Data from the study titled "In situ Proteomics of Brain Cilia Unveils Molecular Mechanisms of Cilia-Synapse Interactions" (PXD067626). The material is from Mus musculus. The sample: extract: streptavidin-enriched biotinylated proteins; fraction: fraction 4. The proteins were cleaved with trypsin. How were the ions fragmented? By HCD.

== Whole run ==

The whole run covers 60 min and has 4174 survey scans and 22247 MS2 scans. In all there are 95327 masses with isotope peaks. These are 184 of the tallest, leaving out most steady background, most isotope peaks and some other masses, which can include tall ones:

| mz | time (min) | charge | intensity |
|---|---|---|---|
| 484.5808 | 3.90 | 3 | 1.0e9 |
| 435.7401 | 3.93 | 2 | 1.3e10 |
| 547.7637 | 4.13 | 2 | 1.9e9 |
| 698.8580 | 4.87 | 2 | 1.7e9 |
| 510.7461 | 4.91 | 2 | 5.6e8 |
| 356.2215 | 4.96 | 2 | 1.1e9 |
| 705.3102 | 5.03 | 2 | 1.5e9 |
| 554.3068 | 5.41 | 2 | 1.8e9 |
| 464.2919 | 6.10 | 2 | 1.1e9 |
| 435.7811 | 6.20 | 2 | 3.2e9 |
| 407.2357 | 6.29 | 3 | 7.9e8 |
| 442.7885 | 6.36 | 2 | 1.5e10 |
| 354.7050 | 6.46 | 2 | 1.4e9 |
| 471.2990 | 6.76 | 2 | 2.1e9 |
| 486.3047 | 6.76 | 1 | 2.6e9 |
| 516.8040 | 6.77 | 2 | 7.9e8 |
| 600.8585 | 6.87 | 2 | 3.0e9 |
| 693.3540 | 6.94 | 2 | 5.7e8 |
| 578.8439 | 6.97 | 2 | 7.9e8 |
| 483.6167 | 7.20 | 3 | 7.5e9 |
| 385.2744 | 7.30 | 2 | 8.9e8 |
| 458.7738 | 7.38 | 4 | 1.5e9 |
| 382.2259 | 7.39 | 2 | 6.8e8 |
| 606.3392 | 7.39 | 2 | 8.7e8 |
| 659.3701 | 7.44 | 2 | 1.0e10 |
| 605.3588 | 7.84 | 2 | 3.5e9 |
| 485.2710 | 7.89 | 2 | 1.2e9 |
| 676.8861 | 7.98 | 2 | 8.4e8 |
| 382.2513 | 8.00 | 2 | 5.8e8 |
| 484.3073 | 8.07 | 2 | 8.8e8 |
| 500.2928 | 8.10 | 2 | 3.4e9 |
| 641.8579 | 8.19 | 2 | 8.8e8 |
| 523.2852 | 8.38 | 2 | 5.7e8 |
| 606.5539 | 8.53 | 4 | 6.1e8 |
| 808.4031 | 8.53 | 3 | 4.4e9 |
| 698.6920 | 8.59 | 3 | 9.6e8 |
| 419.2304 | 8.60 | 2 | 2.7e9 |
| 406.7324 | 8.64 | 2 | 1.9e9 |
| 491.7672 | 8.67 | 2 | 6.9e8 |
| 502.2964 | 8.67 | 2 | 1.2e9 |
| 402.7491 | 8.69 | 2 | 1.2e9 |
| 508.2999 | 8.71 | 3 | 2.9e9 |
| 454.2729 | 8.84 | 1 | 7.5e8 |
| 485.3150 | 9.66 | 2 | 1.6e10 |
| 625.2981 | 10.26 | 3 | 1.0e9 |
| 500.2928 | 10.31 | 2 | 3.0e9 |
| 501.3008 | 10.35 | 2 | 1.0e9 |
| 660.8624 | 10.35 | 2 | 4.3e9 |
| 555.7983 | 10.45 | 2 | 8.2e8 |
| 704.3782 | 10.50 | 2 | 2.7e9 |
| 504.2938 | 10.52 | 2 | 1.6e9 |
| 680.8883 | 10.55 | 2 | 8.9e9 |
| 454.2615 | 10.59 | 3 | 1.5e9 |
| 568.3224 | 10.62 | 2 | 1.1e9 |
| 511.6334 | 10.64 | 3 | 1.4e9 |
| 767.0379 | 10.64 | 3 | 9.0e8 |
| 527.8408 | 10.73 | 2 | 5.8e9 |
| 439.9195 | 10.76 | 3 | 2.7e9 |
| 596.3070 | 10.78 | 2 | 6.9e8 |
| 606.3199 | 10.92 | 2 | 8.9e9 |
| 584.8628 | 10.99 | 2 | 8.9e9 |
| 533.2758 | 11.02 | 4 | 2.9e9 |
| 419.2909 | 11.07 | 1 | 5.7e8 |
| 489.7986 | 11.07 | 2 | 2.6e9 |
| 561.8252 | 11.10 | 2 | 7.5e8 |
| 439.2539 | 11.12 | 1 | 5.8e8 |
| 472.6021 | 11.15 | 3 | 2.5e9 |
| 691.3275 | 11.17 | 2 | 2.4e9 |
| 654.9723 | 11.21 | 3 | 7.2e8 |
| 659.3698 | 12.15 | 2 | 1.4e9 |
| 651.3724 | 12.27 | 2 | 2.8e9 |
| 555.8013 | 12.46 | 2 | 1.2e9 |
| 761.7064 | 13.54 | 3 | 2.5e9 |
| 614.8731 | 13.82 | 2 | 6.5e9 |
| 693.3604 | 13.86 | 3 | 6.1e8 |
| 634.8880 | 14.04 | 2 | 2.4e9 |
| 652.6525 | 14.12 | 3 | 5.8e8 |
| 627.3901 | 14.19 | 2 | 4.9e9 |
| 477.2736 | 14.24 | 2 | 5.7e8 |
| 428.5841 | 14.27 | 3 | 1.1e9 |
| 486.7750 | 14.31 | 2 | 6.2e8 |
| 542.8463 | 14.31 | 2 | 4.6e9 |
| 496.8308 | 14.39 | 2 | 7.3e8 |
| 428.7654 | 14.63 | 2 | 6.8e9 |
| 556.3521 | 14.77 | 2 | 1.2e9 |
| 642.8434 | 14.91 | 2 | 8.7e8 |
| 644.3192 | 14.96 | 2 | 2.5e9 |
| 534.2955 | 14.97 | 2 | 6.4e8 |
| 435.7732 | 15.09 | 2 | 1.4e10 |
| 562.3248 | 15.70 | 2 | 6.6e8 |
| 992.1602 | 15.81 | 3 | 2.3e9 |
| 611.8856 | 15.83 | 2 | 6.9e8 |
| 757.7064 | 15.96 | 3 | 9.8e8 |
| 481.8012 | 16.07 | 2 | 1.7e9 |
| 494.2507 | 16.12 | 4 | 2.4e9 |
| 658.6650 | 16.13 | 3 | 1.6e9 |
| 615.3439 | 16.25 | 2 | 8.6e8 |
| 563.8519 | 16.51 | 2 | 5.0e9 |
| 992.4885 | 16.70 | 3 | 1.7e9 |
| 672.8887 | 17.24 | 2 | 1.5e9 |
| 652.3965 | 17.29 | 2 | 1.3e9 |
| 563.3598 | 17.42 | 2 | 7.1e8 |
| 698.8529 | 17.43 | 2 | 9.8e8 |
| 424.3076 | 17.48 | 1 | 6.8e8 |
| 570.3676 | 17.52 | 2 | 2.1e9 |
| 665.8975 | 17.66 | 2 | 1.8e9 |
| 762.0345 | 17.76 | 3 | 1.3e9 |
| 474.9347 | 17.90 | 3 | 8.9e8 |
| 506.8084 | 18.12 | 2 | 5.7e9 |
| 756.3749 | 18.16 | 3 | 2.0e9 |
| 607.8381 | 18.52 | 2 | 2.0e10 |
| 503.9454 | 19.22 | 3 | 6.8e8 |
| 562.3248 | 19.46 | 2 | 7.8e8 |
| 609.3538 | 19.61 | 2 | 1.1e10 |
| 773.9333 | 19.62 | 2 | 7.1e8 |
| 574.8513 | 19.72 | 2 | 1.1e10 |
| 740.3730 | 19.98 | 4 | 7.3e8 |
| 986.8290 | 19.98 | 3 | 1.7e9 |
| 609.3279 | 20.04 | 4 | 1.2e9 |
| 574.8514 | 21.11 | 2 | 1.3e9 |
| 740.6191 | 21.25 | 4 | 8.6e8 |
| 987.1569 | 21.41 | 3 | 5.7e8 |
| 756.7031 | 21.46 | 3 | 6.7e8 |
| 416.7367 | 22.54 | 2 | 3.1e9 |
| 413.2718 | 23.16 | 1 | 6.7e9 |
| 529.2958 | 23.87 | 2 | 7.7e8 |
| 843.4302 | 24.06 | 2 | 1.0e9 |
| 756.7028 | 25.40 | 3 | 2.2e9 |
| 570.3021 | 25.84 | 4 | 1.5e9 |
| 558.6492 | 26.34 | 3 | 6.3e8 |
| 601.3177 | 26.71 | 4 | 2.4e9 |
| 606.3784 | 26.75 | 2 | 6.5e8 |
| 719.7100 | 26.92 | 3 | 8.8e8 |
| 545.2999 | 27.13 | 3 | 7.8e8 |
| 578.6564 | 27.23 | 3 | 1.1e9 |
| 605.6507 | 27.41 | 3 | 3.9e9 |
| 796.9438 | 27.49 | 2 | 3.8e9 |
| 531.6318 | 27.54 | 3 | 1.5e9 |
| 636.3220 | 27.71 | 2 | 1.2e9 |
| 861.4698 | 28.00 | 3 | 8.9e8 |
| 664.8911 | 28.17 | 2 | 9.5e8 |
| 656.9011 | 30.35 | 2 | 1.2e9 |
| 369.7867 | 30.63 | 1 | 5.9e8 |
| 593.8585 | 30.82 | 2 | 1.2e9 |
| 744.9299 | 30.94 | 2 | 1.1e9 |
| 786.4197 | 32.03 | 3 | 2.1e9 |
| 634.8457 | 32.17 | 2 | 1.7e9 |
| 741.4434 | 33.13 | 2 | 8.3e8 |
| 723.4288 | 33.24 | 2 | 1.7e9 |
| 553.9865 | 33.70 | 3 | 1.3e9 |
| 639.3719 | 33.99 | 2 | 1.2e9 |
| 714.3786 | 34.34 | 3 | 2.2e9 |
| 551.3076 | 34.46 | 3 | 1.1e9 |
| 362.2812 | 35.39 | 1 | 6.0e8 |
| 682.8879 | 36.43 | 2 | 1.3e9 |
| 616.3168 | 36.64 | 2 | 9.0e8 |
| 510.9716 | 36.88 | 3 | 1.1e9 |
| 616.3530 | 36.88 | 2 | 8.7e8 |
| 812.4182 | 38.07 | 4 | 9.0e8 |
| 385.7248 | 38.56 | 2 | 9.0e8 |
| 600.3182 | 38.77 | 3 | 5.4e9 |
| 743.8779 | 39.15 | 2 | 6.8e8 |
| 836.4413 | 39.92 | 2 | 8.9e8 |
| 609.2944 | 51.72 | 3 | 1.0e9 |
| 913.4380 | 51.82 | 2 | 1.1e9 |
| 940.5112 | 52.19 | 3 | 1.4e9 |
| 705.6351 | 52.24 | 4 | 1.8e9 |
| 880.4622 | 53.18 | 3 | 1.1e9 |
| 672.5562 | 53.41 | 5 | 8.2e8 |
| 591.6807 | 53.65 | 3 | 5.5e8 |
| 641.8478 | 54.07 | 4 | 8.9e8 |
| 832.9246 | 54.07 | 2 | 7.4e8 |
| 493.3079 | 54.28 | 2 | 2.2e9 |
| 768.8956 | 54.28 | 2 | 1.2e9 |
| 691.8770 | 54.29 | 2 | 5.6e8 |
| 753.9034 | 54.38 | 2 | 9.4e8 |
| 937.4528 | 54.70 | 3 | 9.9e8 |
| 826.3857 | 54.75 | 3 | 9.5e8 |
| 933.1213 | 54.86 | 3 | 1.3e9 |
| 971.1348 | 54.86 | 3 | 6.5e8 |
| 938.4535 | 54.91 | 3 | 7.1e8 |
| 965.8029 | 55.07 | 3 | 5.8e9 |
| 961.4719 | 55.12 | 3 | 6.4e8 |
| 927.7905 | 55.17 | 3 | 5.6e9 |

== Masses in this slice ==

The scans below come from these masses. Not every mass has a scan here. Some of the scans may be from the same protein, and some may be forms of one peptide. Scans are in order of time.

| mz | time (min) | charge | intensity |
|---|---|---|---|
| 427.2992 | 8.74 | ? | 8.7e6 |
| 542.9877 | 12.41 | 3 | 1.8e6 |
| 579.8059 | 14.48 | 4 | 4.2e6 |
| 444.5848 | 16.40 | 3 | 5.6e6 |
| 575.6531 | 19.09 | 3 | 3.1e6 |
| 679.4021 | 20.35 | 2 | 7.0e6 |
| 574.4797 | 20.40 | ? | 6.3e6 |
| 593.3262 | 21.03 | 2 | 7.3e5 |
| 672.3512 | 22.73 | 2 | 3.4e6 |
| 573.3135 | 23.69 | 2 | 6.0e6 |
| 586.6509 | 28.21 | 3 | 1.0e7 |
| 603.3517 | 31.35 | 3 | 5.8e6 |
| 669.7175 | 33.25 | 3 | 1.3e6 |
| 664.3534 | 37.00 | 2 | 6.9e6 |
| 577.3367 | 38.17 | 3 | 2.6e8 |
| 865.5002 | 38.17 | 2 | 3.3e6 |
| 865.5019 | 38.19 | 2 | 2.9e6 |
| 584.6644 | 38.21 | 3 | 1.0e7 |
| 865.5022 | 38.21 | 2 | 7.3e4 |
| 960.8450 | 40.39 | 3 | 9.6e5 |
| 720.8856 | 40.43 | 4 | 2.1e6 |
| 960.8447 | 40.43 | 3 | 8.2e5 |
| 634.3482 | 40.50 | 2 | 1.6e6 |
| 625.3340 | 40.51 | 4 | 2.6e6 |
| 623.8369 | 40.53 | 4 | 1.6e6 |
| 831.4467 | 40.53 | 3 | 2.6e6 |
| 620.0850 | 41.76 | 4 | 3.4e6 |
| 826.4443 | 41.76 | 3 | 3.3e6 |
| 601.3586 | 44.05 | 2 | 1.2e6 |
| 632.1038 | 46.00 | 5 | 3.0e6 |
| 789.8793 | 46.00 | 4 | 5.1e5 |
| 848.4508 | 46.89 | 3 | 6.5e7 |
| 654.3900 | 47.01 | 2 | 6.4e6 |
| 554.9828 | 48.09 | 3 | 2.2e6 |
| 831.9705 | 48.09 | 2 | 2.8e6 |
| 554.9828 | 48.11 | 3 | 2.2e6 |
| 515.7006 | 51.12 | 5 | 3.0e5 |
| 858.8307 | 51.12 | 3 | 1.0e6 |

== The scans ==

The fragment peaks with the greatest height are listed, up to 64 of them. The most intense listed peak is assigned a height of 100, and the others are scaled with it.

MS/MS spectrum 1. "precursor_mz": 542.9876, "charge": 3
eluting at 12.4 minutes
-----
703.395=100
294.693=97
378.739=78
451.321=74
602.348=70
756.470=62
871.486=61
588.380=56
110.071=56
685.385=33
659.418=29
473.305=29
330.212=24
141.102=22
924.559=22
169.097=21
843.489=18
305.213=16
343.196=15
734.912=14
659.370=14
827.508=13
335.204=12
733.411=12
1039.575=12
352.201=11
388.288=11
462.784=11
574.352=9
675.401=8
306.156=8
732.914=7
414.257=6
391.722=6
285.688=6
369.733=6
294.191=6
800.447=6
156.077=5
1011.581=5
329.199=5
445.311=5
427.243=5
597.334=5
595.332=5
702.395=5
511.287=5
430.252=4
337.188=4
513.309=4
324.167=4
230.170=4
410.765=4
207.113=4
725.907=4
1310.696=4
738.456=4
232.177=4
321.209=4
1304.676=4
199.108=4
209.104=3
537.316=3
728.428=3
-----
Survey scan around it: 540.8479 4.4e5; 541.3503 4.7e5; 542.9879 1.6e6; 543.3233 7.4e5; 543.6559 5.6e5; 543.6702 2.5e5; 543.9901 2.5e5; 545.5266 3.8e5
Ion assignments: 110.071 = immonium H, 141.102 = int(PA-CO), 169.097 = int(PA), 199.108 = int(TP), 209.104 = int(AH), 294.693 = y2²⁺, 305.213 = tag ion, 306.156 = int(PAH), 330.212 = y3²⁺, 337.188 = int(PAPA), 378.739 = y4²⁺, 414.257 = y5²⁺, 445.311 = a2, 451.321 = y1, 462.784 = y6²⁺, 473.305 = b2, 513.309 = y7²⁺, 537.316 = precursor-NH3³⁺, 574.352 = a3, 588.380 = y2, 602.348 = b3, 659.418 = y3, 675.401 = a4, 685.385 = b4-H2O, 703.395 = b4, 738.456 = y4-H2O, 756.470 = y4, 800.447 = b5, 827.508 = y5, 843.489 = a6, 871.486 = b6, 924.559 = y6, 1011.581 = a8, 1039.575 = b8
Ranking:
* (+304.21)-PAETPAPAHK(+304.21), high, 99%
Source protein: Dihydrolipoyllysine-residue succinyltransferase component of 2-oxoglutarate dehydrogenase complex, mitochondrial (Dlst, Q9D2G2)

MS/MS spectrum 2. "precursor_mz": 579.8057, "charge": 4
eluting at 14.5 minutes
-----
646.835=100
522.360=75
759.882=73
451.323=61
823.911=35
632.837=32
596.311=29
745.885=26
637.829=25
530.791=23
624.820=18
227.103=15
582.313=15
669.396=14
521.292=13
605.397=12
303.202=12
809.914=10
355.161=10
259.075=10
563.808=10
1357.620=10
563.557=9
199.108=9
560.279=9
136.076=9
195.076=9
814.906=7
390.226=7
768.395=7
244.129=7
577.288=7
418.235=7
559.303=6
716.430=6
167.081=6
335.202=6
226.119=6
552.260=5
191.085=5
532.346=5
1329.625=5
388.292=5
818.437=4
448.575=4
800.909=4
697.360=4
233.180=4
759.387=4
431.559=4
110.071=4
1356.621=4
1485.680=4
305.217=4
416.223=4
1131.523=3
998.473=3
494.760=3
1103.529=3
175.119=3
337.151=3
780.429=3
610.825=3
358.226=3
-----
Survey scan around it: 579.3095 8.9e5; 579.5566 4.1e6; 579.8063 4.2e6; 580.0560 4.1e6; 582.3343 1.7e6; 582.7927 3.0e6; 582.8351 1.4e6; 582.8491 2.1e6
Ion assignments: -
Ranking: no peptide assigned

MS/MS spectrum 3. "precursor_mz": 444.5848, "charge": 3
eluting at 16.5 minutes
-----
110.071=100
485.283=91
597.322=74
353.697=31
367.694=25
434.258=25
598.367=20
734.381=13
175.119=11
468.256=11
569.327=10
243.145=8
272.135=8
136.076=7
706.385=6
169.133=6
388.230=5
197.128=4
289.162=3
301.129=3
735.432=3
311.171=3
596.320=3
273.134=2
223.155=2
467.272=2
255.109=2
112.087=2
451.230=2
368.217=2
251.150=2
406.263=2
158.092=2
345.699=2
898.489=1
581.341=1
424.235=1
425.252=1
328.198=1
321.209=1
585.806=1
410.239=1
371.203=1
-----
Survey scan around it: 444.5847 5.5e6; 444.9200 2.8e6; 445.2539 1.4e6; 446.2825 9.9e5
Ion assignments: 110.071 = immonium H, 112.087 = immonium R-NH3, 136.076 = immonium Y, 158.092 = y1-NH3, 169.133 = int(PV-CO), 175.119 = y1, 197.128 = int(PV), 223.155 = int(HL-CO), 243.145 = y4²⁺, 251.150 = int(HL), 272.135 = y2-NH3, 273.134 = int(YH-CO), 289.162 = y2, 301.129 = int(YH), 311.171 = int(PVN), 367.694 = b3²⁺, 368.217 = y6²⁺, 371.203 = y3-NH3, 388.230 = y3, 406.263 = a1, 424.235 = b4²⁺, 434.258 = b1, 467.272 = y4-H2O, 468.256 = y4-NH3, 485.283 = y4, 569.327 = a2, 581.341 = y5-NH3, 597.322 = b2, 598.367 = y5, 706.385 = a3, 734.381 = b3, 735.432 = y6, 898.489 = y7
Ranking:
* (+304.21)-EYHLPVNR, high, 99%
Source protein: Galactose mutarotase (Galm, Q8K157)

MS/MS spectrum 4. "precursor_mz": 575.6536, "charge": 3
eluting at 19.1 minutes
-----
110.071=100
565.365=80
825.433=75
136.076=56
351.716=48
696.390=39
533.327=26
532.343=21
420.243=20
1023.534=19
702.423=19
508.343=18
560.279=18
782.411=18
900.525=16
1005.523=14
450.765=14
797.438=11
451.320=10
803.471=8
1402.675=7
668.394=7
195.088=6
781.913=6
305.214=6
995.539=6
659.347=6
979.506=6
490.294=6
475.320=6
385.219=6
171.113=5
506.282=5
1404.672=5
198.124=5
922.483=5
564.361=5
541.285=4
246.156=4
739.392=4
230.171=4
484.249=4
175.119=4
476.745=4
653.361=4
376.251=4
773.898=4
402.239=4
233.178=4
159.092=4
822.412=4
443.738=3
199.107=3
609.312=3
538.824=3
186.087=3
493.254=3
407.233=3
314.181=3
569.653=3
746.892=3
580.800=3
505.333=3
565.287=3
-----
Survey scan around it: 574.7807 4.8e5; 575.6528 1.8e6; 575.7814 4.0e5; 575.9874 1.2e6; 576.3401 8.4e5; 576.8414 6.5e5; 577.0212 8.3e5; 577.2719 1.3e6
Ion assignments: 110.071 = immonium H, 136.076 = immonium Y, 171.113 = int(PT-CO), 195.088 = int(HG), 199.107 = int(PT), 305.214 = tag ion, 351.716 = y4²⁺, 402.239 = y5²⁺, 420.243 = b1, 450.765 = y6²⁺, 451.320 = y1, 505.333 = a2, 506.282 = y7-H2O²⁺, 508.343 = y2, 533.327 = b2, 565.365 = y3, 569.653 = precursor-H2O³⁺, 580.800 = b7²⁺, 609.312 = b8²⁺, 653.361 = y9²⁺, 668.394 = a3, 696.390 = b3, 702.423 = y4, 797.438 = a4, 803.471 = y5, 825.433 = b4, 900.525 = y6, 922.483 = b5, 995.539 = a6, 1005.523 = b6-H2O, 1023.534 = b6
Ranking:
* (+304.21)-DLYEPTHGGK(+304.21), high, 99%
Source protein: Bifunctional 3'-phosphoadenosine 5'-phosphosulfate synthase 2 (Papss2, O88428)

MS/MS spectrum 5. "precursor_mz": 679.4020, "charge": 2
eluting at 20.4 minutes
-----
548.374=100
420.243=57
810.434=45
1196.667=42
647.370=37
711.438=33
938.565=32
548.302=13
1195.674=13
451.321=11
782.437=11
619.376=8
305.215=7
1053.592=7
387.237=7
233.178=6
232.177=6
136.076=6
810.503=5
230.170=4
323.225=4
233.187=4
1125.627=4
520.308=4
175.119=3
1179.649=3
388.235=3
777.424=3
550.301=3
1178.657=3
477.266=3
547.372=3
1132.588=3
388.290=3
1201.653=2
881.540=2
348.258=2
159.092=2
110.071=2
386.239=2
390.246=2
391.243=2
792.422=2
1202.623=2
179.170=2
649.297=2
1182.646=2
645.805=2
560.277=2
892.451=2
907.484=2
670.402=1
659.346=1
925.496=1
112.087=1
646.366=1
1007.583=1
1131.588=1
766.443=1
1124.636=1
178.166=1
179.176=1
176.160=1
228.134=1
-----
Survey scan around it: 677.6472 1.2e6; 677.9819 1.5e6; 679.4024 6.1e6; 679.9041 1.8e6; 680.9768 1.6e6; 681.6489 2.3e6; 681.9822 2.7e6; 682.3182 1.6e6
Ion assignments: 136.076 = immonium Y, 228.134 = int(GAV), 305.215 = tag ion, 420.243 = b1, 451.321 = y1, 477.266 = b2, 520.308 = a3, 548.302 = b3, 548.374 = y2, 619.376 = a4, 647.370 = b4, 670.402 = precursor-H2O²⁺, 711.438 = y3, 782.437 = a5, 792.422 = b5-H2O, 810.434 = b5, 810.503 = y4, 881.540 = y5, 907.484 = b6, 938.565 = y6
Ranking:
* (+304.21)-N(+0.98)GAVYPK(+304.21), high, 99%
Source protein: Galactose mutarotase (Galm, Q8K157)

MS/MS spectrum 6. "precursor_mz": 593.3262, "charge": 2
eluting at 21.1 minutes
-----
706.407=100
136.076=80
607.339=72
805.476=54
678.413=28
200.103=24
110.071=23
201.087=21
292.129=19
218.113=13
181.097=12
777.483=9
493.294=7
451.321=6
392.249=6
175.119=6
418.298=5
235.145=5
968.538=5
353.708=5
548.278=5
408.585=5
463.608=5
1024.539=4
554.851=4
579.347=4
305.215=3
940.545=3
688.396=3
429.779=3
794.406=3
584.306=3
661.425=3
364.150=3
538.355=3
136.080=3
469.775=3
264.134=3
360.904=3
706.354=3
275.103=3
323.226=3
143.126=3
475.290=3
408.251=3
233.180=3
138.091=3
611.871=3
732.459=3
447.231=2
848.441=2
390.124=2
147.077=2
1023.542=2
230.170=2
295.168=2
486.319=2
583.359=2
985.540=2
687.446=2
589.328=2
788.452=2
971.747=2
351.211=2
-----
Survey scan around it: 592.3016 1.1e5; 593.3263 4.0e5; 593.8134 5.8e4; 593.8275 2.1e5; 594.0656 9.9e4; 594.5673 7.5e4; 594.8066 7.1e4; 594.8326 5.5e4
Ion assignments: 136.076 = immonium Y, 200.103 = y2-H2O, 201.087 = y2-NH3, 218.113 = y2, 264.134 = int(YQ-CO), 292.129 = int(YQ), 305.215 = tag ion, 364.150 = y3-NH3, 392.249 = b1, 475.290 = b2-H2O, 493.294 = b2, 579.347 = a3, 589.328 = b3-H2O, 607.339 = b3, 678.413 = a4, 688.396 = b4-H2O, 706.407 = b4, 777.483 = a5, 788.452 = b5-NH3, 794.406 = y7, 805.476 = b5, 940.545 = a6, 968.538 = b6
Ranking:
* (+304.21)-STNVVYQA, high, 99%
Source protein: Bifunctional 3'-phosphoadenosine 5'-phosphosulfate synthase 2 (Papss2, O88428)

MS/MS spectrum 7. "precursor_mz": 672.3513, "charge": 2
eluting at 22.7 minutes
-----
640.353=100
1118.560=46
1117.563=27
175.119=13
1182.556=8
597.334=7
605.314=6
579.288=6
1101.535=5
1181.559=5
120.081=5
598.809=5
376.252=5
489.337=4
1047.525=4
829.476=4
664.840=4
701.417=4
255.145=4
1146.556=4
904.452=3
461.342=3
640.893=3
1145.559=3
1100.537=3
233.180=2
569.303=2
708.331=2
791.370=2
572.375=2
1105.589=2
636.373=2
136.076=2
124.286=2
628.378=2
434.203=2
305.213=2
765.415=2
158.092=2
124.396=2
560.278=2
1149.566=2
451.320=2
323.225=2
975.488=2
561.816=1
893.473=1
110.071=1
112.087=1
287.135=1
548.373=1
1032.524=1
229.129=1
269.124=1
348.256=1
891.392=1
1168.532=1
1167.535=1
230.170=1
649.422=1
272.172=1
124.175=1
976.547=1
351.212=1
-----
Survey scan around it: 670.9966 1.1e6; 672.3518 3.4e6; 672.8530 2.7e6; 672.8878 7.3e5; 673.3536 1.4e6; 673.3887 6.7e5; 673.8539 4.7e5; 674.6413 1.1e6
Ion assignments: 112.087 = immonium R-NH3, 120.081 = immonium F, 158.092 = y1-NH3, 175.119 = y1, 287.135 = y2-NH3, 305.213 = tag ion, 348.256 = a1, 376.252 = b1, 434.203 = y3-NH3, 461.342 = a2, 489.337 = b2, 572.375 = b3-CH4SO, 579.288 = y4, 636.373 = b3, 640.353 = precursor-CH4SO²⁺, 701.417 = b4-CH4SO, 708.331 = y5, 765.415 = b4, 791.370 = y6-CH4SO, 829.476 = b5-CH4SO, 893.473 = b5, 904.452 = y7-CH4SO, 976.547 = b6-CH4SO, 1105.589 = b7-CH4SO
Ranking:
* (+304.21)-ALM(+15.99)EQFER, fairly high, 90%
Source protein: Threonine synthase-like 2 (Thnsl2, Q80W22)

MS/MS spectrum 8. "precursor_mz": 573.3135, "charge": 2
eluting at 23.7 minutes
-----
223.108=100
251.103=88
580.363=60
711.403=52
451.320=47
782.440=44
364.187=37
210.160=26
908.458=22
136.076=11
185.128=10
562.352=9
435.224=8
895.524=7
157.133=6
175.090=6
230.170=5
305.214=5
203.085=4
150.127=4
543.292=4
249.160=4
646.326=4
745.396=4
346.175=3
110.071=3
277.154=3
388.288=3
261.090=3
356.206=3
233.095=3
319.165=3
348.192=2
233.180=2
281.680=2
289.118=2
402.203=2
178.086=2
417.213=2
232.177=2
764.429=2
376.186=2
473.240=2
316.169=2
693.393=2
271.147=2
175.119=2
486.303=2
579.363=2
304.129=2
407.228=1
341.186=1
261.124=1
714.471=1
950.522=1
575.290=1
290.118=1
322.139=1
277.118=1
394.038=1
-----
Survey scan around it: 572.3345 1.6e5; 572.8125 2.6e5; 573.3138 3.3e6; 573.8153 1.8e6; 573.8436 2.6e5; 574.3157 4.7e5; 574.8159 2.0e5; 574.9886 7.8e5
Ion assignments: 136.076 = immonium Y, 157.133 = a2, 185.128 = b2, 304.129 = int(ASY-H2O), 305.214 = tag ion, 322.139 = int(ASY), 407.228 = a4, 417.213 = b4-H2O, 435.224 = b4, 451.320 = y1, 562.352 = y2-H2O, 580.363 = y2, 693.393 = y3-H2O, 711.403 = y3
Ranking:
* LASYMEK(+304.21), fairly high, 95%
Source protein: Keratin, type I cytoskeletal 9 (Krt9, Q6RHW0) (or a close relative), a common contaminant

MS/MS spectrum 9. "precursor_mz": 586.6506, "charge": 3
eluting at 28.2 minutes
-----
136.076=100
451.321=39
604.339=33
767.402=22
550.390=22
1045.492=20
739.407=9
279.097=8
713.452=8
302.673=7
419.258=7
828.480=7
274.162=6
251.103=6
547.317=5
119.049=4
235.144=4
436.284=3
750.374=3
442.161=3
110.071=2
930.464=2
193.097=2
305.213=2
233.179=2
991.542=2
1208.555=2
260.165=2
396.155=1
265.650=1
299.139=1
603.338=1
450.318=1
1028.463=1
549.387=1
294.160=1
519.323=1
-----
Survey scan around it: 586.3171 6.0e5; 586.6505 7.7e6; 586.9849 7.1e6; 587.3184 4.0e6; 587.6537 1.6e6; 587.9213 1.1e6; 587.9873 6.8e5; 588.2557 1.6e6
Ion assignments: 136.076 = immonium Y, 251.103 = int(YD-CO), 279.097 = int(YD), 305.213 = tag ion, 419.258 = b1, 442.161 = int(YYD), 451.321 = y1, 519.323 = a2, 547.317 = b2, 550.390 = y2, 604.339 = b3, 713.452 = y3, 739.407 = a4, 750.374 = b4-NH3, 767.402 = b4, 828.480 = y4, 930.464 = b5, 991.542 = y5, 1028.463 = b6-NH3, 1045.492 = b6, 1208.555 = b7
Ranking:
* (+304.21)-NQGYYDYVK(+304.21), high, 99%
Source protein: 2-oxoglutarate dehydrogenase complex component E1 (Ogdh, Q60597)

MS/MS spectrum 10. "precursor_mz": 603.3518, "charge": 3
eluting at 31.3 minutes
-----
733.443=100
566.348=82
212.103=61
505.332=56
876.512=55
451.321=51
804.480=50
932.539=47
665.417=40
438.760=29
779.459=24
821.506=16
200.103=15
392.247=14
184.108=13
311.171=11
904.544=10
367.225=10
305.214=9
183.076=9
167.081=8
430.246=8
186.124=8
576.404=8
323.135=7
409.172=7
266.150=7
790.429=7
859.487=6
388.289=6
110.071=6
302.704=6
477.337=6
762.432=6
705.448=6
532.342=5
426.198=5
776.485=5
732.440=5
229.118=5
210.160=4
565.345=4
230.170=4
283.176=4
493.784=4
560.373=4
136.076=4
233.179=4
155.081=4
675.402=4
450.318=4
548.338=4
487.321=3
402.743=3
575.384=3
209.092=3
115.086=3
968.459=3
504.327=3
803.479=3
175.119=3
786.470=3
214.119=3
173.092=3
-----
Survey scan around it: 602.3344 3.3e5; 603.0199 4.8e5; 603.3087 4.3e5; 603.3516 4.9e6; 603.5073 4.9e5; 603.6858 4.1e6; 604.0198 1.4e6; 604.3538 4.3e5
Ion assignments: 184.108 = int(PN-CO), 186.124 = int(NV-CO), 200.103 = int(AQ), 212.103 = int(PN), 214.119 = int(NV), 229.118 = int(VE), 305.214 = tag ion, 311.171 = int(PNV), 392.247 = b1, 426.198 = int(EAQP), 430.246 = y5-NH3²⁺, 438.760 = y5²⁺, 451.321 = y1, 477.337 = a2, 487.321 = b2-H2O, 493.784 = y6-H2O²⁺, 505.332 = b2, 548.338 = y2-H2O, 566.348 = y2, 576.404 = a3, 665.417 = y3, 705.448 = a4, 733.443 = b4, 762.432 = y4-NH3, 776.485 = a5, 779.459 = y4, 786.470 = b5-H2O, 804.480 = b5, 859.487 = y5-NH3, 876.512 = y5, 904.544 = a6, 932.539 = b6
Ranking:
* (+304.21)-SLVEAQPNVDK(+304.21), high, 99%
Source protein: 2-oxoglutarate dehydrogenase complex component E1 (Ogdh, Q60597)

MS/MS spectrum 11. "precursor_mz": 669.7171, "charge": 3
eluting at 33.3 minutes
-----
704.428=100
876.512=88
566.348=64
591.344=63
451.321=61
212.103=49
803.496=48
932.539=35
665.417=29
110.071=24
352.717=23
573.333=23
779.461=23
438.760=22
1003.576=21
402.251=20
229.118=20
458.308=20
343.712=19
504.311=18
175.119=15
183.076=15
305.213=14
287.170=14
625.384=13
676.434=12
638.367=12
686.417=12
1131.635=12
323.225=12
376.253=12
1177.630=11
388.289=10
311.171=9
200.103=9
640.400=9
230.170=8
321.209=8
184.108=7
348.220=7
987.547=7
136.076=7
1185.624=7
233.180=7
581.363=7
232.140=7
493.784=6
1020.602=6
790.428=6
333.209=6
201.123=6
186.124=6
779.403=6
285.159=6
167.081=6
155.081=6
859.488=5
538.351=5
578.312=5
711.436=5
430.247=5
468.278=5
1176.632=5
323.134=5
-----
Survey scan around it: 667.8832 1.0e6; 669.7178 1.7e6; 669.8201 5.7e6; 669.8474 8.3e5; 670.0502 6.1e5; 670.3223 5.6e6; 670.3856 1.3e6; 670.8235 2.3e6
Compared with scan 10, this peptide measures about 199.10 Da heavier. Recurring here: that scan's y1, y2, y3, y4, y5 and y5²⁺. Moved by the same mass: scan 10's b1 to 591.344 (b3 here), b2 to 704.428 (b4 here), b4 to 932.539 (b6 here), b5 to 1003.576 (b7 here), b6 to 1131.635 (b8 here).
Ion assignments: 184.108 = int(PN-CO), 200.103 = int(AQ), 201.123 = int(SL), 212.103 = int(PN), 229.118 = int(VE), 305.213 = tag ion, 311.171 = int(PNV), 333.209 = y3²⁺, 376.253 = b1, 430.247 = y5-NH3²⁺, 438.760 = y5²⁺, 451.321 = y1, 493.784 = y6-H2O²⁺, 504.311 = b2, 566.348 = y2, 573.333 = b3-H2O, 591.344 = b3, 665.417 = y3, 676.434 = a4, 686.417 = b4-H2O, 704.428 = b4, 779.461 = y4, 803.496 = b5, 859.488 = y5-NH3, 876.512 = y5, 932.539 = b6, 987.547 = y6-NH3, 1003.576 = b7, 1131.635 = b8
Ranking:
* (+304.21)-AQSLVEAQPNVDK(+304.21), high, 99%
Source protein: 2-oxoglutarate dehydrogenase complex component E1 (Ogdh, Q60597)

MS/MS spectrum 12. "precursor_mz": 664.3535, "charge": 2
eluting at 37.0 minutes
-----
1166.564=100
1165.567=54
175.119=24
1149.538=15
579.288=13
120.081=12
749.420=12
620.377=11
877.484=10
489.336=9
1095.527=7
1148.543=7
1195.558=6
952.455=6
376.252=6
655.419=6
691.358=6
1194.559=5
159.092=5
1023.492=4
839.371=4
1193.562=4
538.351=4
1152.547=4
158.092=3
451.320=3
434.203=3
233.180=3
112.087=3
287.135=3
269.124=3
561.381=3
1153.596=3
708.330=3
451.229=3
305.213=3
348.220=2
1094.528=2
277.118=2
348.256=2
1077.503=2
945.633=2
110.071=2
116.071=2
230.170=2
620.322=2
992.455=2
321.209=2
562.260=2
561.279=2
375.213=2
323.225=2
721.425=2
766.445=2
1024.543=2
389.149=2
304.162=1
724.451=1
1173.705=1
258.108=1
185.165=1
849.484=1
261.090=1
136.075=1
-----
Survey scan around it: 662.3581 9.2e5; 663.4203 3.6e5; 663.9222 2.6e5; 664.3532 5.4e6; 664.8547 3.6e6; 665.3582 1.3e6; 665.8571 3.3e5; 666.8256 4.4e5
Relative to scan 7, the neutral mass is about 16.00 Da lighter. Shared peaks include that scan's b1, b2, y1, y4 and y5. Moved by the same mass: scan 7's b3 to 620.377, b4 to 749.420, b5 to 877.484.
Ion assignments: 112.087 = immonium R-NH3, 120.081 = immonium F, 158.092 = y1-NH3, 175.119 = y1, 287.135 = y2-NH3, 304.162 = y2, 305.213 = tag ion, 348.256 = a1, 376.252 = b1, 389.149 = int(MEQ), 434.203 = y3-NH3, 451.229 = y3, 489.336 = b2, 561.279 = y4-H2O, 562.260 = y4-NH3, 579.288 = y4, 620.377 = b3, 708.330 = y5, 721.425 = a4, 749.420 = b4, 839.371 = y6, 849.484 = a5, 877.484 = b5, 952.455 = y7, 1024.543 = b6, 1153.596 = b7
Ranking:
* (+304.21)-ALMEQFER, high, 99%
Source protein: Threonine synthase-like 2 (Thnsl2, Q80W22)

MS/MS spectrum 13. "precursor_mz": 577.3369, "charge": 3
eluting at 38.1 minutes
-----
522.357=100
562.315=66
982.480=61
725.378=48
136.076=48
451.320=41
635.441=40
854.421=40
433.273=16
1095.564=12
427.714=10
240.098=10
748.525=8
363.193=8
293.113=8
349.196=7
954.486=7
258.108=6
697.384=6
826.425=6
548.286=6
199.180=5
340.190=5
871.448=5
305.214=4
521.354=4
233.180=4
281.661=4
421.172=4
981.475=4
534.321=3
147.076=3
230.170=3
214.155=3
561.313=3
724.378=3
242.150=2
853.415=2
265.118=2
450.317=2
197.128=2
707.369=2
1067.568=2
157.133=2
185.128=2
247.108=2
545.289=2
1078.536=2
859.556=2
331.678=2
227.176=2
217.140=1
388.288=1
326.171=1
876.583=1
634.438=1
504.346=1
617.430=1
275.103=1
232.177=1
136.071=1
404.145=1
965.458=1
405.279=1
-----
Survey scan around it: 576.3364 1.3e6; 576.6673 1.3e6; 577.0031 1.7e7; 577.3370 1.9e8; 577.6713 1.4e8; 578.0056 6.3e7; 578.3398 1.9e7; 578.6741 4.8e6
Ion assignments: 136.076 = immonium Y, 157.133 = int(IA-CO), 185.128 = int(IA), 199.180 = int(LI-CO), 214.155 = int(QL-CO), 227.176 = int(LI), 240.098 = int(EQ-H2O), 242.150 = int(QL), 258.108 = int(EQ), 265.118 = int(EY-CO), 275.103 = int(EY-H2O), 293.113 = int(EY), 305.214 = tag ion, 405.279 = a1, 421.172 = int(YEQ), 433.273 = b1, 451.320 = y1, 504.346 = y2-H2O, 522.357 = y2, 534.321 = a2, 545.289 = b2-NH3, 562.315 = b2, 617.430 = y3-H2O, 635.441 = y3, 697.384 = a3, 707.369 = b3-H2O, 725.378 = b3, 748.525 = y4, 826.425 = a4, 854.421 = b4, 859.556 = y5-NH3, 876.583 = y5, 954.486 = a5, 965.458 = b5-NH3, 982.480 = b5, 1067.568 = a6, 1078.536 = b6-NH3, 1095.564 = b6
Ranking:
* (+304.21)-QEYEQLIAK(+304.21), high, 99%
Source protein: Keratin, type I cytoskeletal 9 (KRT9, P35527, Homo sapiens) (or a close relative), a common contaminant

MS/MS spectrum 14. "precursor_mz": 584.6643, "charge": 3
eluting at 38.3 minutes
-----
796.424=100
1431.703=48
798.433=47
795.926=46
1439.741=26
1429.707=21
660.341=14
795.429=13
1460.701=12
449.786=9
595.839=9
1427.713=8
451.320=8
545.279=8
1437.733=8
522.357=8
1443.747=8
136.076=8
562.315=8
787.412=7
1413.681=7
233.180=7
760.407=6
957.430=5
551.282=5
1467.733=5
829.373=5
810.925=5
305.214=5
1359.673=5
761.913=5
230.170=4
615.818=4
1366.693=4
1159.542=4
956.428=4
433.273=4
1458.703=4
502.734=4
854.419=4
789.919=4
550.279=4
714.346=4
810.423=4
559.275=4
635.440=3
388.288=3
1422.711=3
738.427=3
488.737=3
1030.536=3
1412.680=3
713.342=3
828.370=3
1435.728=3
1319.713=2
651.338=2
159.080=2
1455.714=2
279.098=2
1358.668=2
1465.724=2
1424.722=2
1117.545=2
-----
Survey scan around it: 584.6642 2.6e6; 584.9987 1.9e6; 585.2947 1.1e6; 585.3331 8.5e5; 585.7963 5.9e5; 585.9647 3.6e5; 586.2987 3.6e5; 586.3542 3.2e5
Ion assignments: -
Ranking: no reliable match

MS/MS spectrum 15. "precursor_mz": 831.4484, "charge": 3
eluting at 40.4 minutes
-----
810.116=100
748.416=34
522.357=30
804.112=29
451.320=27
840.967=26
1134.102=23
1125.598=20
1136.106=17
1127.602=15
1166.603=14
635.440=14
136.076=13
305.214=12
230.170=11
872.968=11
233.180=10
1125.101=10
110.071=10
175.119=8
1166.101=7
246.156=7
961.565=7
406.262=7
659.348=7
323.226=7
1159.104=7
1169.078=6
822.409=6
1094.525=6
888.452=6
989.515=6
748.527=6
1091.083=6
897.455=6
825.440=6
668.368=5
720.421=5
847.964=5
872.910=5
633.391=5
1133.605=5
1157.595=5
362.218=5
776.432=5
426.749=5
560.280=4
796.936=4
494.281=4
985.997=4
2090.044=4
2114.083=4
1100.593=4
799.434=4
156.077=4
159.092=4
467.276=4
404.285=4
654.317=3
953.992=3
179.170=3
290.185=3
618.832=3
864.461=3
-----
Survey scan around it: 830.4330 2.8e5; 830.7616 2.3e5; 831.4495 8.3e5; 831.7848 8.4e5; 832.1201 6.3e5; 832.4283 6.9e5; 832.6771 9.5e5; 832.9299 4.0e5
Compared with scan 13, this peptide measures about 762.33 Da heavier. The peaks in common include scan 13's y1, y2, y3 and y4.
Ion assignments: 136.076 = immonium Y, 305.214 = tag ion, 406.262 = b1, 451.320 = y1, 522.357 = y2, 633.391 = b3, 635.440 = y3, 654.317 = b8-NH3²⁺, 720.421 = a4, 748.416 = b4, 748.527 = y4, 825.440 = precursor-H2O³⁺, 864.461 = y11-NH3²⁺, 872.910 = b11²⁺, 872.968 = y11²⁺, 985.997 = b13²⁺
Ranking:
* (+304.21)-TLNDM(+31.99)RQEYEQLIAK(+304.21), fairly high, 85%
Source protein: Keratin, type I cytoskeletal 9 (KRT9, P35527, Homo sapiens) (or a close relative), a common contaminant

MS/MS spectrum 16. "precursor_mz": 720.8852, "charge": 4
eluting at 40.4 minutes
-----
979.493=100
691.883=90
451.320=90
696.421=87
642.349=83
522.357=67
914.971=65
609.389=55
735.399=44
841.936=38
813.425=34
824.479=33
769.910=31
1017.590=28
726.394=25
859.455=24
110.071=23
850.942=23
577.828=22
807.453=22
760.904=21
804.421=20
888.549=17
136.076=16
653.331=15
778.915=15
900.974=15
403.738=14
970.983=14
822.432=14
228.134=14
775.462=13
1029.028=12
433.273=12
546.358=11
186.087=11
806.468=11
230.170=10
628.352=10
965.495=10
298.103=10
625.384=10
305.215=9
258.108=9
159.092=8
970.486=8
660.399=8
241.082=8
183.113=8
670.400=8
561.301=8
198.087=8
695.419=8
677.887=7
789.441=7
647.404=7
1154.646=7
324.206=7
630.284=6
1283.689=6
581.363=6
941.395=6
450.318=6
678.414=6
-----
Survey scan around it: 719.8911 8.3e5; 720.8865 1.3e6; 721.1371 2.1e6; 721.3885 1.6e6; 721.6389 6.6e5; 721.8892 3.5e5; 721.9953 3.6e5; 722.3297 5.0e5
Ion assignments: 110.071 = immonium H, 186.087 = int(GQ), 228.134 = int(VQ), 258.108 = int(QE), 305.215 = tag ion, 403.738 = y5-H2O²⁺, 433.273 = b1, 451.320 = y1, 522.357 = y2, 546.358 = b2, 577.828 = b7²⁺, 609.389 = y3, 642.349 = b8²⁺, 647.404 = b3, 678.414 = y4-H2O, 691.883 = b9²⁺, 696.421 = y4, 726.394 = b10-H2O²⁺, 735.399 = b10²⁺, 769.910 = b11-H2O²⁺, 775.462 = b4, 778.915 = b11²⁺, 806.468 = y5-H2O, 807.453 = y5-NH3, 813.425 = b12-H2O²⁺, 822.432 = b12²⁺, 824.479 = y5, 841.936 = b13-H2O²⁺, 850.942 = b13²⁺, 888.549 = b5, 914.971 = b14²⁺, 970.486 = b15-H2O²⁺, 970.983 = b15-NH3²⁺, 979.493 = b15²⁺, 1017.590 = b6, 1029.028 = b16²⁺, 1154.646 = b7, 1283.689 = b8
Ranking:
* (+304.21)-QITQIEHEVSSSGQEVQSSAK(+304.21), high, 99%
Source protein: Keratin, type I cytoskeletal 9 (KRT9, P35527, Homo sapiens) (or a close relative), a common contaminant

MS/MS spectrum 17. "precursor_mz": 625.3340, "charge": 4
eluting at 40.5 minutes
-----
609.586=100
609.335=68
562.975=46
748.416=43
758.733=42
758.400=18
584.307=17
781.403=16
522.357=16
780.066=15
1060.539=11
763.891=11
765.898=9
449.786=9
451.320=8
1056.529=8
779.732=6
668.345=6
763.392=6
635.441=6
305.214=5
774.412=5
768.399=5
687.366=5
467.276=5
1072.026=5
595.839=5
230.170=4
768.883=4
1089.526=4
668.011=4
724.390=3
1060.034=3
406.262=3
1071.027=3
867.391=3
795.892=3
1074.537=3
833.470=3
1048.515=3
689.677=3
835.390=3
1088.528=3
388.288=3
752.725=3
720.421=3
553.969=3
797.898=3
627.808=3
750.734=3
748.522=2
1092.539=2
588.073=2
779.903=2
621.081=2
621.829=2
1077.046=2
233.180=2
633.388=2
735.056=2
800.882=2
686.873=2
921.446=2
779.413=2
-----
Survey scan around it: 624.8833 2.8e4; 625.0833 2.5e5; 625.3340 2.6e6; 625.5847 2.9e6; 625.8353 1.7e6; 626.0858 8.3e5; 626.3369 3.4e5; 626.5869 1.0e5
Ion assignments: -
Ranking: none found

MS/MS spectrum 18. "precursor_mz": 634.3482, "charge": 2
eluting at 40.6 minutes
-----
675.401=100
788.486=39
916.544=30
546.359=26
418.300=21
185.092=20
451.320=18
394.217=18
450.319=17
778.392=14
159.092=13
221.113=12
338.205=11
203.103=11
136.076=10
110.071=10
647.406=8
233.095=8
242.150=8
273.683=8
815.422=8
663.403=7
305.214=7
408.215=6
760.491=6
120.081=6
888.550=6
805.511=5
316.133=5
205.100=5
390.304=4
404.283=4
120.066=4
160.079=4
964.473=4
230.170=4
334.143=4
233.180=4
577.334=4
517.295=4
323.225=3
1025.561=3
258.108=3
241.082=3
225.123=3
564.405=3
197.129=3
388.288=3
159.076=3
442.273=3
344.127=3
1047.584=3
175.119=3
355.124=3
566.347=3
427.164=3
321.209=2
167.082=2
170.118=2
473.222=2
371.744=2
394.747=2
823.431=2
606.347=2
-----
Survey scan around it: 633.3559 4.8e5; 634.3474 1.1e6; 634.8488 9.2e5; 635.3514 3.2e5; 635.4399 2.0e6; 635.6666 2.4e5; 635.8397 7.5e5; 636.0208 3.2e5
Ion assignments: 120.066 = y1, 203.103 = y2-H2O, 205.100 = int(MT-CO), 221.113 = y2, 233.095 = int(MT), 242.150 = int(LQ), 258.108 = int(QE), 305.214 = tag ion, 334.143 = y3-H2O, 390.304 = a1, 418.300 = b1, 546.359 = b2, 647.406 = a3, 675.401 = b3, 760.491 = a4, 788.486 = b4, 888.550 = a5, 916.544 = b5, 1047.584 = b6
Ranking:
* (+304.21)-IQELQMTT, high, 99%
Source protein: Threonine synthase-like 2 (Thnsl2, Q80W22)

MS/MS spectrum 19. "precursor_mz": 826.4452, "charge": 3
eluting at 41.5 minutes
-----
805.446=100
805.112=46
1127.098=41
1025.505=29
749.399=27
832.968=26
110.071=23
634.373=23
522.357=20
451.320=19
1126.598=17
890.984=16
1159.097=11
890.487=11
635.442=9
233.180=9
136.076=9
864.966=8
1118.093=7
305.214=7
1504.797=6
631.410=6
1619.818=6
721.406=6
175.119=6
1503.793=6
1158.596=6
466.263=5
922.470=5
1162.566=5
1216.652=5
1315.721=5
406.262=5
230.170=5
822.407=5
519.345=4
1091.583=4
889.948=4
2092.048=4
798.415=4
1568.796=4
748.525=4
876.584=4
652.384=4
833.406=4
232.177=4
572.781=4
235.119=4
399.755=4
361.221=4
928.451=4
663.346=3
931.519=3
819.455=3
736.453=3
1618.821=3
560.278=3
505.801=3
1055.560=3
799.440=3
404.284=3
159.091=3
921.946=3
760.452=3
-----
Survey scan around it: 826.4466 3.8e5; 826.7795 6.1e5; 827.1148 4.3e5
Compared with scan 15, the neutral mass is about 15.01 Da lighter. Shared peaks include scan 15's b1, y1, y2, y3 and y4.
Ion assignments: 136.076 = immonium Y, 305.214 = tag ion, 406.262 = b1, 451.320 = y1, 519.345 = b2, 522.357 = y2, 634.373 = b3, 635.442 = y3, 721.406 = a4, 748.525 = y4, 749.399 = b4, 805.112 = precursor-CH4SO³⁺, 805.446 = precursor-CH4SO³⁺ 13C, 832.968 = y11-CH4SO²⁺, 864.966 = y11²⁺, 876.584 = y5, 921.946 = b12²⁺
Ranking:
* (+304.21)-TLN(+0.98)DM(+15.99)RQEYEQLIAK(+304.21), high, 99%
Source protein: Keratin, type I cytoskeletal 9 (KRT9, P35527, Homo sapiens) (or a close relative), a common contaminant

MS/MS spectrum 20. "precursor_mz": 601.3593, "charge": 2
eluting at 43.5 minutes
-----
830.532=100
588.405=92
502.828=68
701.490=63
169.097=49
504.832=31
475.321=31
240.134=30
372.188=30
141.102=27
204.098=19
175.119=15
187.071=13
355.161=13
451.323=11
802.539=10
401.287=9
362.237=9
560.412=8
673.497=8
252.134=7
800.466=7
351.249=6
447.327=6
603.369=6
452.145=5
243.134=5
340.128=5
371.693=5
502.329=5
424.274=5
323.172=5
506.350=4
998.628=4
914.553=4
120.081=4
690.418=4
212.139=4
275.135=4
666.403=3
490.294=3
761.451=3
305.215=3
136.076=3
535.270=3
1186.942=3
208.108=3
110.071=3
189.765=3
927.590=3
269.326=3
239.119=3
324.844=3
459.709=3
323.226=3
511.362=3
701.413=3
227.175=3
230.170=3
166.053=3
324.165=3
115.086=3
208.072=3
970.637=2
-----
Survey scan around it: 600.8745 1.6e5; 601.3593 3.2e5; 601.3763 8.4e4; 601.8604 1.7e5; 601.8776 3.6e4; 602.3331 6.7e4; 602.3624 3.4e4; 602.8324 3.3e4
Ion assignments: 141.102 = int(PA-CO), 169.097 = int(PA), 187.071 = y2-NH3, 204.098 = y2, 227.175 = int(LL), 240.134 = int(PAA), 243.134 = int(IE), 275.135 = y3, 305.215 = tag ion, 355.161 = y4-NH3, 362.237 = b1, 372.188 = y4, 447.327 = a2, 475.321 = b2, 560.412 = a3, 588.405 = b3, 673.497 = a4, 701.490 = b4, 802.539 = a5, 830.532 = b5, 927.590 = b6, 998.628 = b7
Ranking:
* (+304.21)-GLLIEPAAN, high, 99%
Source protein: Protein-glutamine gamma-glutamyltransferase 2 (Tgm2, P21981)

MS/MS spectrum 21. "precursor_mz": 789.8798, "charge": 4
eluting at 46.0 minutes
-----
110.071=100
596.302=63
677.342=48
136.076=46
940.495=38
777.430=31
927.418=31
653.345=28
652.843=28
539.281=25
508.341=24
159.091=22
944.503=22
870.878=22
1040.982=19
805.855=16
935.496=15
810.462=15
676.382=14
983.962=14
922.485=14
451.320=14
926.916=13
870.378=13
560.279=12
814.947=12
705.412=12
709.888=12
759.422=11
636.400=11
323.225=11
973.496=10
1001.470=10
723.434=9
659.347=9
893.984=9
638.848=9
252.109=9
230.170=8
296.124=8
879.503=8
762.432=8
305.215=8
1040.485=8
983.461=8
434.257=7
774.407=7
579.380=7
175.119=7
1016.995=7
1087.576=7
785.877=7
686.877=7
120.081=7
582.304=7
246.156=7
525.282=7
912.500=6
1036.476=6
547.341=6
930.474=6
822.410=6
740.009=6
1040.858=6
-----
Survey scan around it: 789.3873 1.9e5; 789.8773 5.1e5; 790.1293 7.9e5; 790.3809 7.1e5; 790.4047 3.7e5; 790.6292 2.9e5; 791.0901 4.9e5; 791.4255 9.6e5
Ion assignments: 110.071 = immonium H, 120.081 = immonium F, 136.076 = immonium Y, 252.109 = int(HN), 305.215 = tag ion, 434.257 = b1, 451.320 = y1, 508.341 = y2, 539.281 = b6²⁺, 547.341 = b2, 579.380 = y3, 596.302 = b7²⁺, 636.400 = y4, 652.843 = b8²⁺, 653.345 = b8²⁺ 13C, 676.382 = b3, 723.434 = y5, 759.422 = b4-H2O, 777.430 = b4, 805.855 = y13²⁺, 810.462 = y6, 822.410 = b12-NH3²⁺, 870.378 = y14²⁺, 870.878 = y14²⁺ 13C, 912.500 = a5, 922.485 = b5-H2O, 926.916 = y15²⁺, 940.495 = b5, 983.461 = y16²⁺, 983.962 = y16²⁺ 13C, 1016.995 = b15²⁺, 1040.485 = y17²⁺
Ranking:
* (+304.21)-EIETYHNLLEGGQEDFESSGAGK(+304.21) plus a calcium ion in place of two protons (+37.947 Da), site not determined, fairly high, 90%
Source protein: Keratin, type I cytoskeletal 9 (KRT9, P35527, Homo sapiens) (or a close relative), a common contaminant

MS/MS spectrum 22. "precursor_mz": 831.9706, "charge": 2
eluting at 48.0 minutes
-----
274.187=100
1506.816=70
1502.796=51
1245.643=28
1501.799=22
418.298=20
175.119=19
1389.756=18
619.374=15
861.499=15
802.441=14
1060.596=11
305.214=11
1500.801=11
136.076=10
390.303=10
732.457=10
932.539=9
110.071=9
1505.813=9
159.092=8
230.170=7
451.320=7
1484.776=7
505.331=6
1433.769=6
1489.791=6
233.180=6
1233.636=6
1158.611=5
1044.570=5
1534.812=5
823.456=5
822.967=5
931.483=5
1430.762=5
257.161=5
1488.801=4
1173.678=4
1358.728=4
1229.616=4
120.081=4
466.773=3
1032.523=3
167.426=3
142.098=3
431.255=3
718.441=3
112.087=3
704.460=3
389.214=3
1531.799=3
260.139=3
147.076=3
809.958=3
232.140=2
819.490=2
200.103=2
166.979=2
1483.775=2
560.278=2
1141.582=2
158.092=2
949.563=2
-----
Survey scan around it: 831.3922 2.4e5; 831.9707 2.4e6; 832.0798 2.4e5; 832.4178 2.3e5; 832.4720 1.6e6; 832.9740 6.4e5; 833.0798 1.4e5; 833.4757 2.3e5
Ion assignments: 112.087 = immonium R-NH3, 158.092 = y1-NH3, 175.119 = y1, 200.103 = int(AQ), 257.161 = y2-NH3, 274.187 = y2, 305.214 = tag ion, 389.214 = y3, 390.303 = a1, 418.298 = b1, 505.331 = b2, 619.374 = b3, 704.460 = a4, 732.457 = b4, 802.441 = y7, 822.967 = precursor-H2O²⁺, 823.456 = precursor-NH3²⁺, 861.499 = b5, 931.483 = y8, 932.539 = b6, 1044.570 = y9, 1060.596 = b7, 1141.582 = y10-NH3, 1158.611 = y10, 1173.678 = b8, 1245.643 = y11, 1389.756 = b10
Ranking:
* (+304.21)-ISNLEAQITDVR, high, 99%
Source protein: Keratin, type I cytoskeletal 9 (KRT9, P35527, Homo sapiens) (or a close relative), a common contaminant

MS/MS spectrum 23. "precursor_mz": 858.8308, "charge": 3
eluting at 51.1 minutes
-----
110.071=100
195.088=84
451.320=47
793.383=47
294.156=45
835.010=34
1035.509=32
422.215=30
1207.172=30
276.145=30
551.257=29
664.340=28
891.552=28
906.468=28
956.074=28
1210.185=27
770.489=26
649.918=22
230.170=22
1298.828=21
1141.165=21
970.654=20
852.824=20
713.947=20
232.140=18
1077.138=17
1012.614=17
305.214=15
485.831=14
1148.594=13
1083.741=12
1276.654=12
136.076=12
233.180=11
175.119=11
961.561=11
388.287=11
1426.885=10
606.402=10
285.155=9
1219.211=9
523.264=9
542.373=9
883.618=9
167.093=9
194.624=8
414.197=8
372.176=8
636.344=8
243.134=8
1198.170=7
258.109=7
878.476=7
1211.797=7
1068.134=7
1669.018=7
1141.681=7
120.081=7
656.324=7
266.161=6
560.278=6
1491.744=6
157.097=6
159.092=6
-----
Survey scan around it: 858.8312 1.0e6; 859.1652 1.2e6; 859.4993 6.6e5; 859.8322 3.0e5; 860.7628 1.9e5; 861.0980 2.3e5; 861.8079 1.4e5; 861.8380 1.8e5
Ion assignments: 110.071 = immonium H, 157.097 = int(GV), 167.093 = a2, 195.088 = b2, 243.134 = int(EL), 258.109 = int(QE), 266.161 = a3, 276.145 = b3-H2O, 285.155 = int(GVQ), 294.156 = b3, 305.214 = tag ion, 372.176 = int(ELE), 414.197 = int(GVQE), 422.215 = b4, 451.320 = y1, 485.831 = y3²⁺, 523.264 = a5, 542.373 = y4²⁺, 551.257 = b5, 606.402 = y5²⁺, 636.344 = a6, 649.918 = y6²⁺, 664.340 = b6, 713.947 = y7²⁺, 770.489 = y8²⁺, 793.383 = b7, 835.010 = y9²⁺, 852.824 = precursor-H2O³⁺, 878.476 = a8, 883.618 = y2, 891.552 = y10²⁺, 906.468 = b8, 956.074 = y11²⁺, 970.654 = y3, 1012.614 = y12²⁺, 1035.509 = b9, 1068.134 = y13-H2O²⁺, 1077.138 = y13²⁺, 1083.741 = y4, 1141.165 = y14²⁺, 1148.594 = b10, 1211.797 = y5, 1219.211 = y16²⁺, 1276.654 = b11, 1298.828 = y6, 1426.885 = y7, 1491.744 = b13, 1669.018 = y9
Ranking:
* HGVQELEIELQSQLSK(+304.21)K(+304.21), high, 99%
Source protein: Keratin, type I cytoskeletal 9 (KRT9, P35527, Homo sapiens) (or a close relative), a common contaminant

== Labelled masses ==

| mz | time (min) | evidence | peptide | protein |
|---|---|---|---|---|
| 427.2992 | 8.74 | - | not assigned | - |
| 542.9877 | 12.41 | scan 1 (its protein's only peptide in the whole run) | (+304.21)-PAETPAPAHK(+304.21) | Dlst (rests on one peptide) |
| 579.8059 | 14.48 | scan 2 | not assigned | - |
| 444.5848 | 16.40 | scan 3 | (+304.21)-EYHLPVNR | Galm |
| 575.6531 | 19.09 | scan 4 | (+304.21)-DLYEPTHGGK(+304.21) | Papss2 |
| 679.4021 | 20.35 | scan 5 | (+304.21)-N(+0.98)GAVYPK(+304.21) | Galm |
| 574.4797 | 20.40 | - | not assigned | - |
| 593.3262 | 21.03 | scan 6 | (+304.21)-STNVVYQA | Papss2 |
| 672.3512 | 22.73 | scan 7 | (+304.21)-ALM(+15.99)EQFER | Thnsl2 |
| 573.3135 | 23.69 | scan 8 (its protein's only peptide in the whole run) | LASYMEK(+304.21) | Krt9 (or a close relative), a contaminant (rests on one peptide) |
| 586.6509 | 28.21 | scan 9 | (+304.21)-NQGYYDYVK(+304.21) | Ogdh |
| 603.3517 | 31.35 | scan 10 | (+304.21)-SLVEAQPNVDK(+304.21) | Ogdh |
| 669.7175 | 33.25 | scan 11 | (+304.21)-AQSLVEAQPNVDK(+304.21) | Ogdh |
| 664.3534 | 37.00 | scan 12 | (+304.21)-ALMEQFER | Thnsl2 |
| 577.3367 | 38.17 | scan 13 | (+304.21)-QEYEQLIAK(+304.21) | KRT9 of Homo sapiens (or a close relative), a contaminant |
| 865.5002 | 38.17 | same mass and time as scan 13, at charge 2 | (+304.21)-QEYEQLIAK(+304.21) | KRT9 of Homo sapiens (or a close relative), a contaminant |
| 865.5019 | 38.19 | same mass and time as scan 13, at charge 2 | (+304.21)-QEYEQLIAK(+304.21) | KRT9 of Homo sapiens (or a close relative), a contaminant |
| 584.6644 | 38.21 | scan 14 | not assigned | - |
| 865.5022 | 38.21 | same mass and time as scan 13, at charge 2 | (+304.21)-QEYEQLIAK(+304.21) | KRT9 of Homo sapiens (or a close relative), a contaminant |
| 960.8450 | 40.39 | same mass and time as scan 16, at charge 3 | (+304.21)-QITQIEHEVSSSGQEVQSSAK(+304.21) | KRT9 of Homo sapiens (or a close relative), a contaminant |
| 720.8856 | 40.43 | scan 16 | (+304.21)-QITQIEHEVSSSGQEVQSSAK(+304.21) | KRT9 of Homo sapiens (or a close relative), a contaminant |
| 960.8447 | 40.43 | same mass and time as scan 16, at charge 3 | (+304.21)-QITQIEHEVSSSGQEVQSSAK(+304.21) | KRT9 of Homo sapiens (or a close relative), a contaminant |
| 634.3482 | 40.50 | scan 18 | (+304.21)-IQELQMTT | Thnsl2 |
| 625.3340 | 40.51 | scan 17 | not assigned | - |
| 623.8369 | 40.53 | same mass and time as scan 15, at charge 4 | (+304.21)-TLNDM(+31.99)RQEYEQLIAK(+304.21) | KRT9 of Homo sapiens (or a close relative), a contaminant |
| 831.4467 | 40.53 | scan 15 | (+304.21)-TLNDM(+31.99)RQEYEQLIAK(+304.21) | KRT9 of Homo sapiens (or a close relative), a contaminant |
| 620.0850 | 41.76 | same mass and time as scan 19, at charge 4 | (+304.21)-TLN(+0.98)DM(+15.99)RQEYEQLIAK(+304.21) | KRT9 of Homo sapiens (or a close relative), a contaminant |
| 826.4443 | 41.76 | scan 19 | (+304.21)-TLN(+0.98)DM(+15.99)RQEYEQLIAK(+304.21) | KRT9 of Homo sapiens (or a close relative), a contaminant |
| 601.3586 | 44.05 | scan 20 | (+304.21)-GLLIEPAAN | Tgm2 |
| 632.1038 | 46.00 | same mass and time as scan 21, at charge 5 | (+304.21)-EIETYHNLLEGGQEDFESSGAGK(+304.21) with a calcium ion in place of two protons (+37.947 Da) (unlocalised) | KRT9 of Homo sapiens (or a close relative), a contaminant |
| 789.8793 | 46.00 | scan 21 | (+304.21)-EIETYHNLLEGGQEDFESSGAGK(+304.21) with a calcium ion in place of two protons (+37.947 Da); the site is not settled | KRT9 of Homo sapiens (or a close relative), a contaminant |
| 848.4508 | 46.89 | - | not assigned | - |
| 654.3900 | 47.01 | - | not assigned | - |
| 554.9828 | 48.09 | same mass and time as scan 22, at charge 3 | (+304.21)-ISNLEAQITDVR | KRT9 of Homo sapiens (or a close relative), a contaminant |
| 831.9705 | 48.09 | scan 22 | (+304.21)-ISNLEAQITDVR | KRT9 of Homo sapiens (or a close relative), a contaminant |
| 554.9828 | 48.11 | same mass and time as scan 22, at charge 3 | (+304.21)-ISNLEAQITDVR | KRT9 of Homo sapiens (or a close relative), a contaminant |
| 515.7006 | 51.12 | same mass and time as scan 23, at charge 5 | HGVQELEIELQSQLSK(+304.21)K(+304.21) | KRT9 of Homo sapiens (or a close relative), a contaminant |
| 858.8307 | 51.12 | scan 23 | HGVQELEIELQSQLSK(+304.21)K(+304.21) | KRT9 of Homo sapiens (or a close relative), a contaminant |

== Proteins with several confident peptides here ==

- Scans 3 and 5: 2 peptides of Galactose mutarotase (Galm, Q8K157). These scans cover residues 94-101 and 294-300 of its 342 residues.
- Scans 4 and 6: 2 peptides of Bifunctional 3'-phosphoadenosine 5'-phosphosulfate synthase 2 (Papss2, O88428). These scans cover residues 16-23 and 531-540 of its 621 residues.
- Scans 7, 12 and 18: 2 peptides of Threonine synthase-like 2 (Thnsl2, Q80W22). These scans cover residues 173-180 and 339-346 of its 483 residues.
- Scans 9, 10 and 11: 3 peptides of 2-oxoglutarate dehydrogenase complex component E1 (Ogdh, Q60597). These scans cover residues 110-122 and 962-970 of its 1023 residues.
- Scans 13, 15, 16, 19, 21, 22 and 23: 6 peptides of Keratin, type I cytoskeletal 9 (KRT9, P35527, Homo sapiens), a common contaminant. These scans cover residues 322-336, 348-368, 375-391, 416-427 and 450-472 of its 623 residues.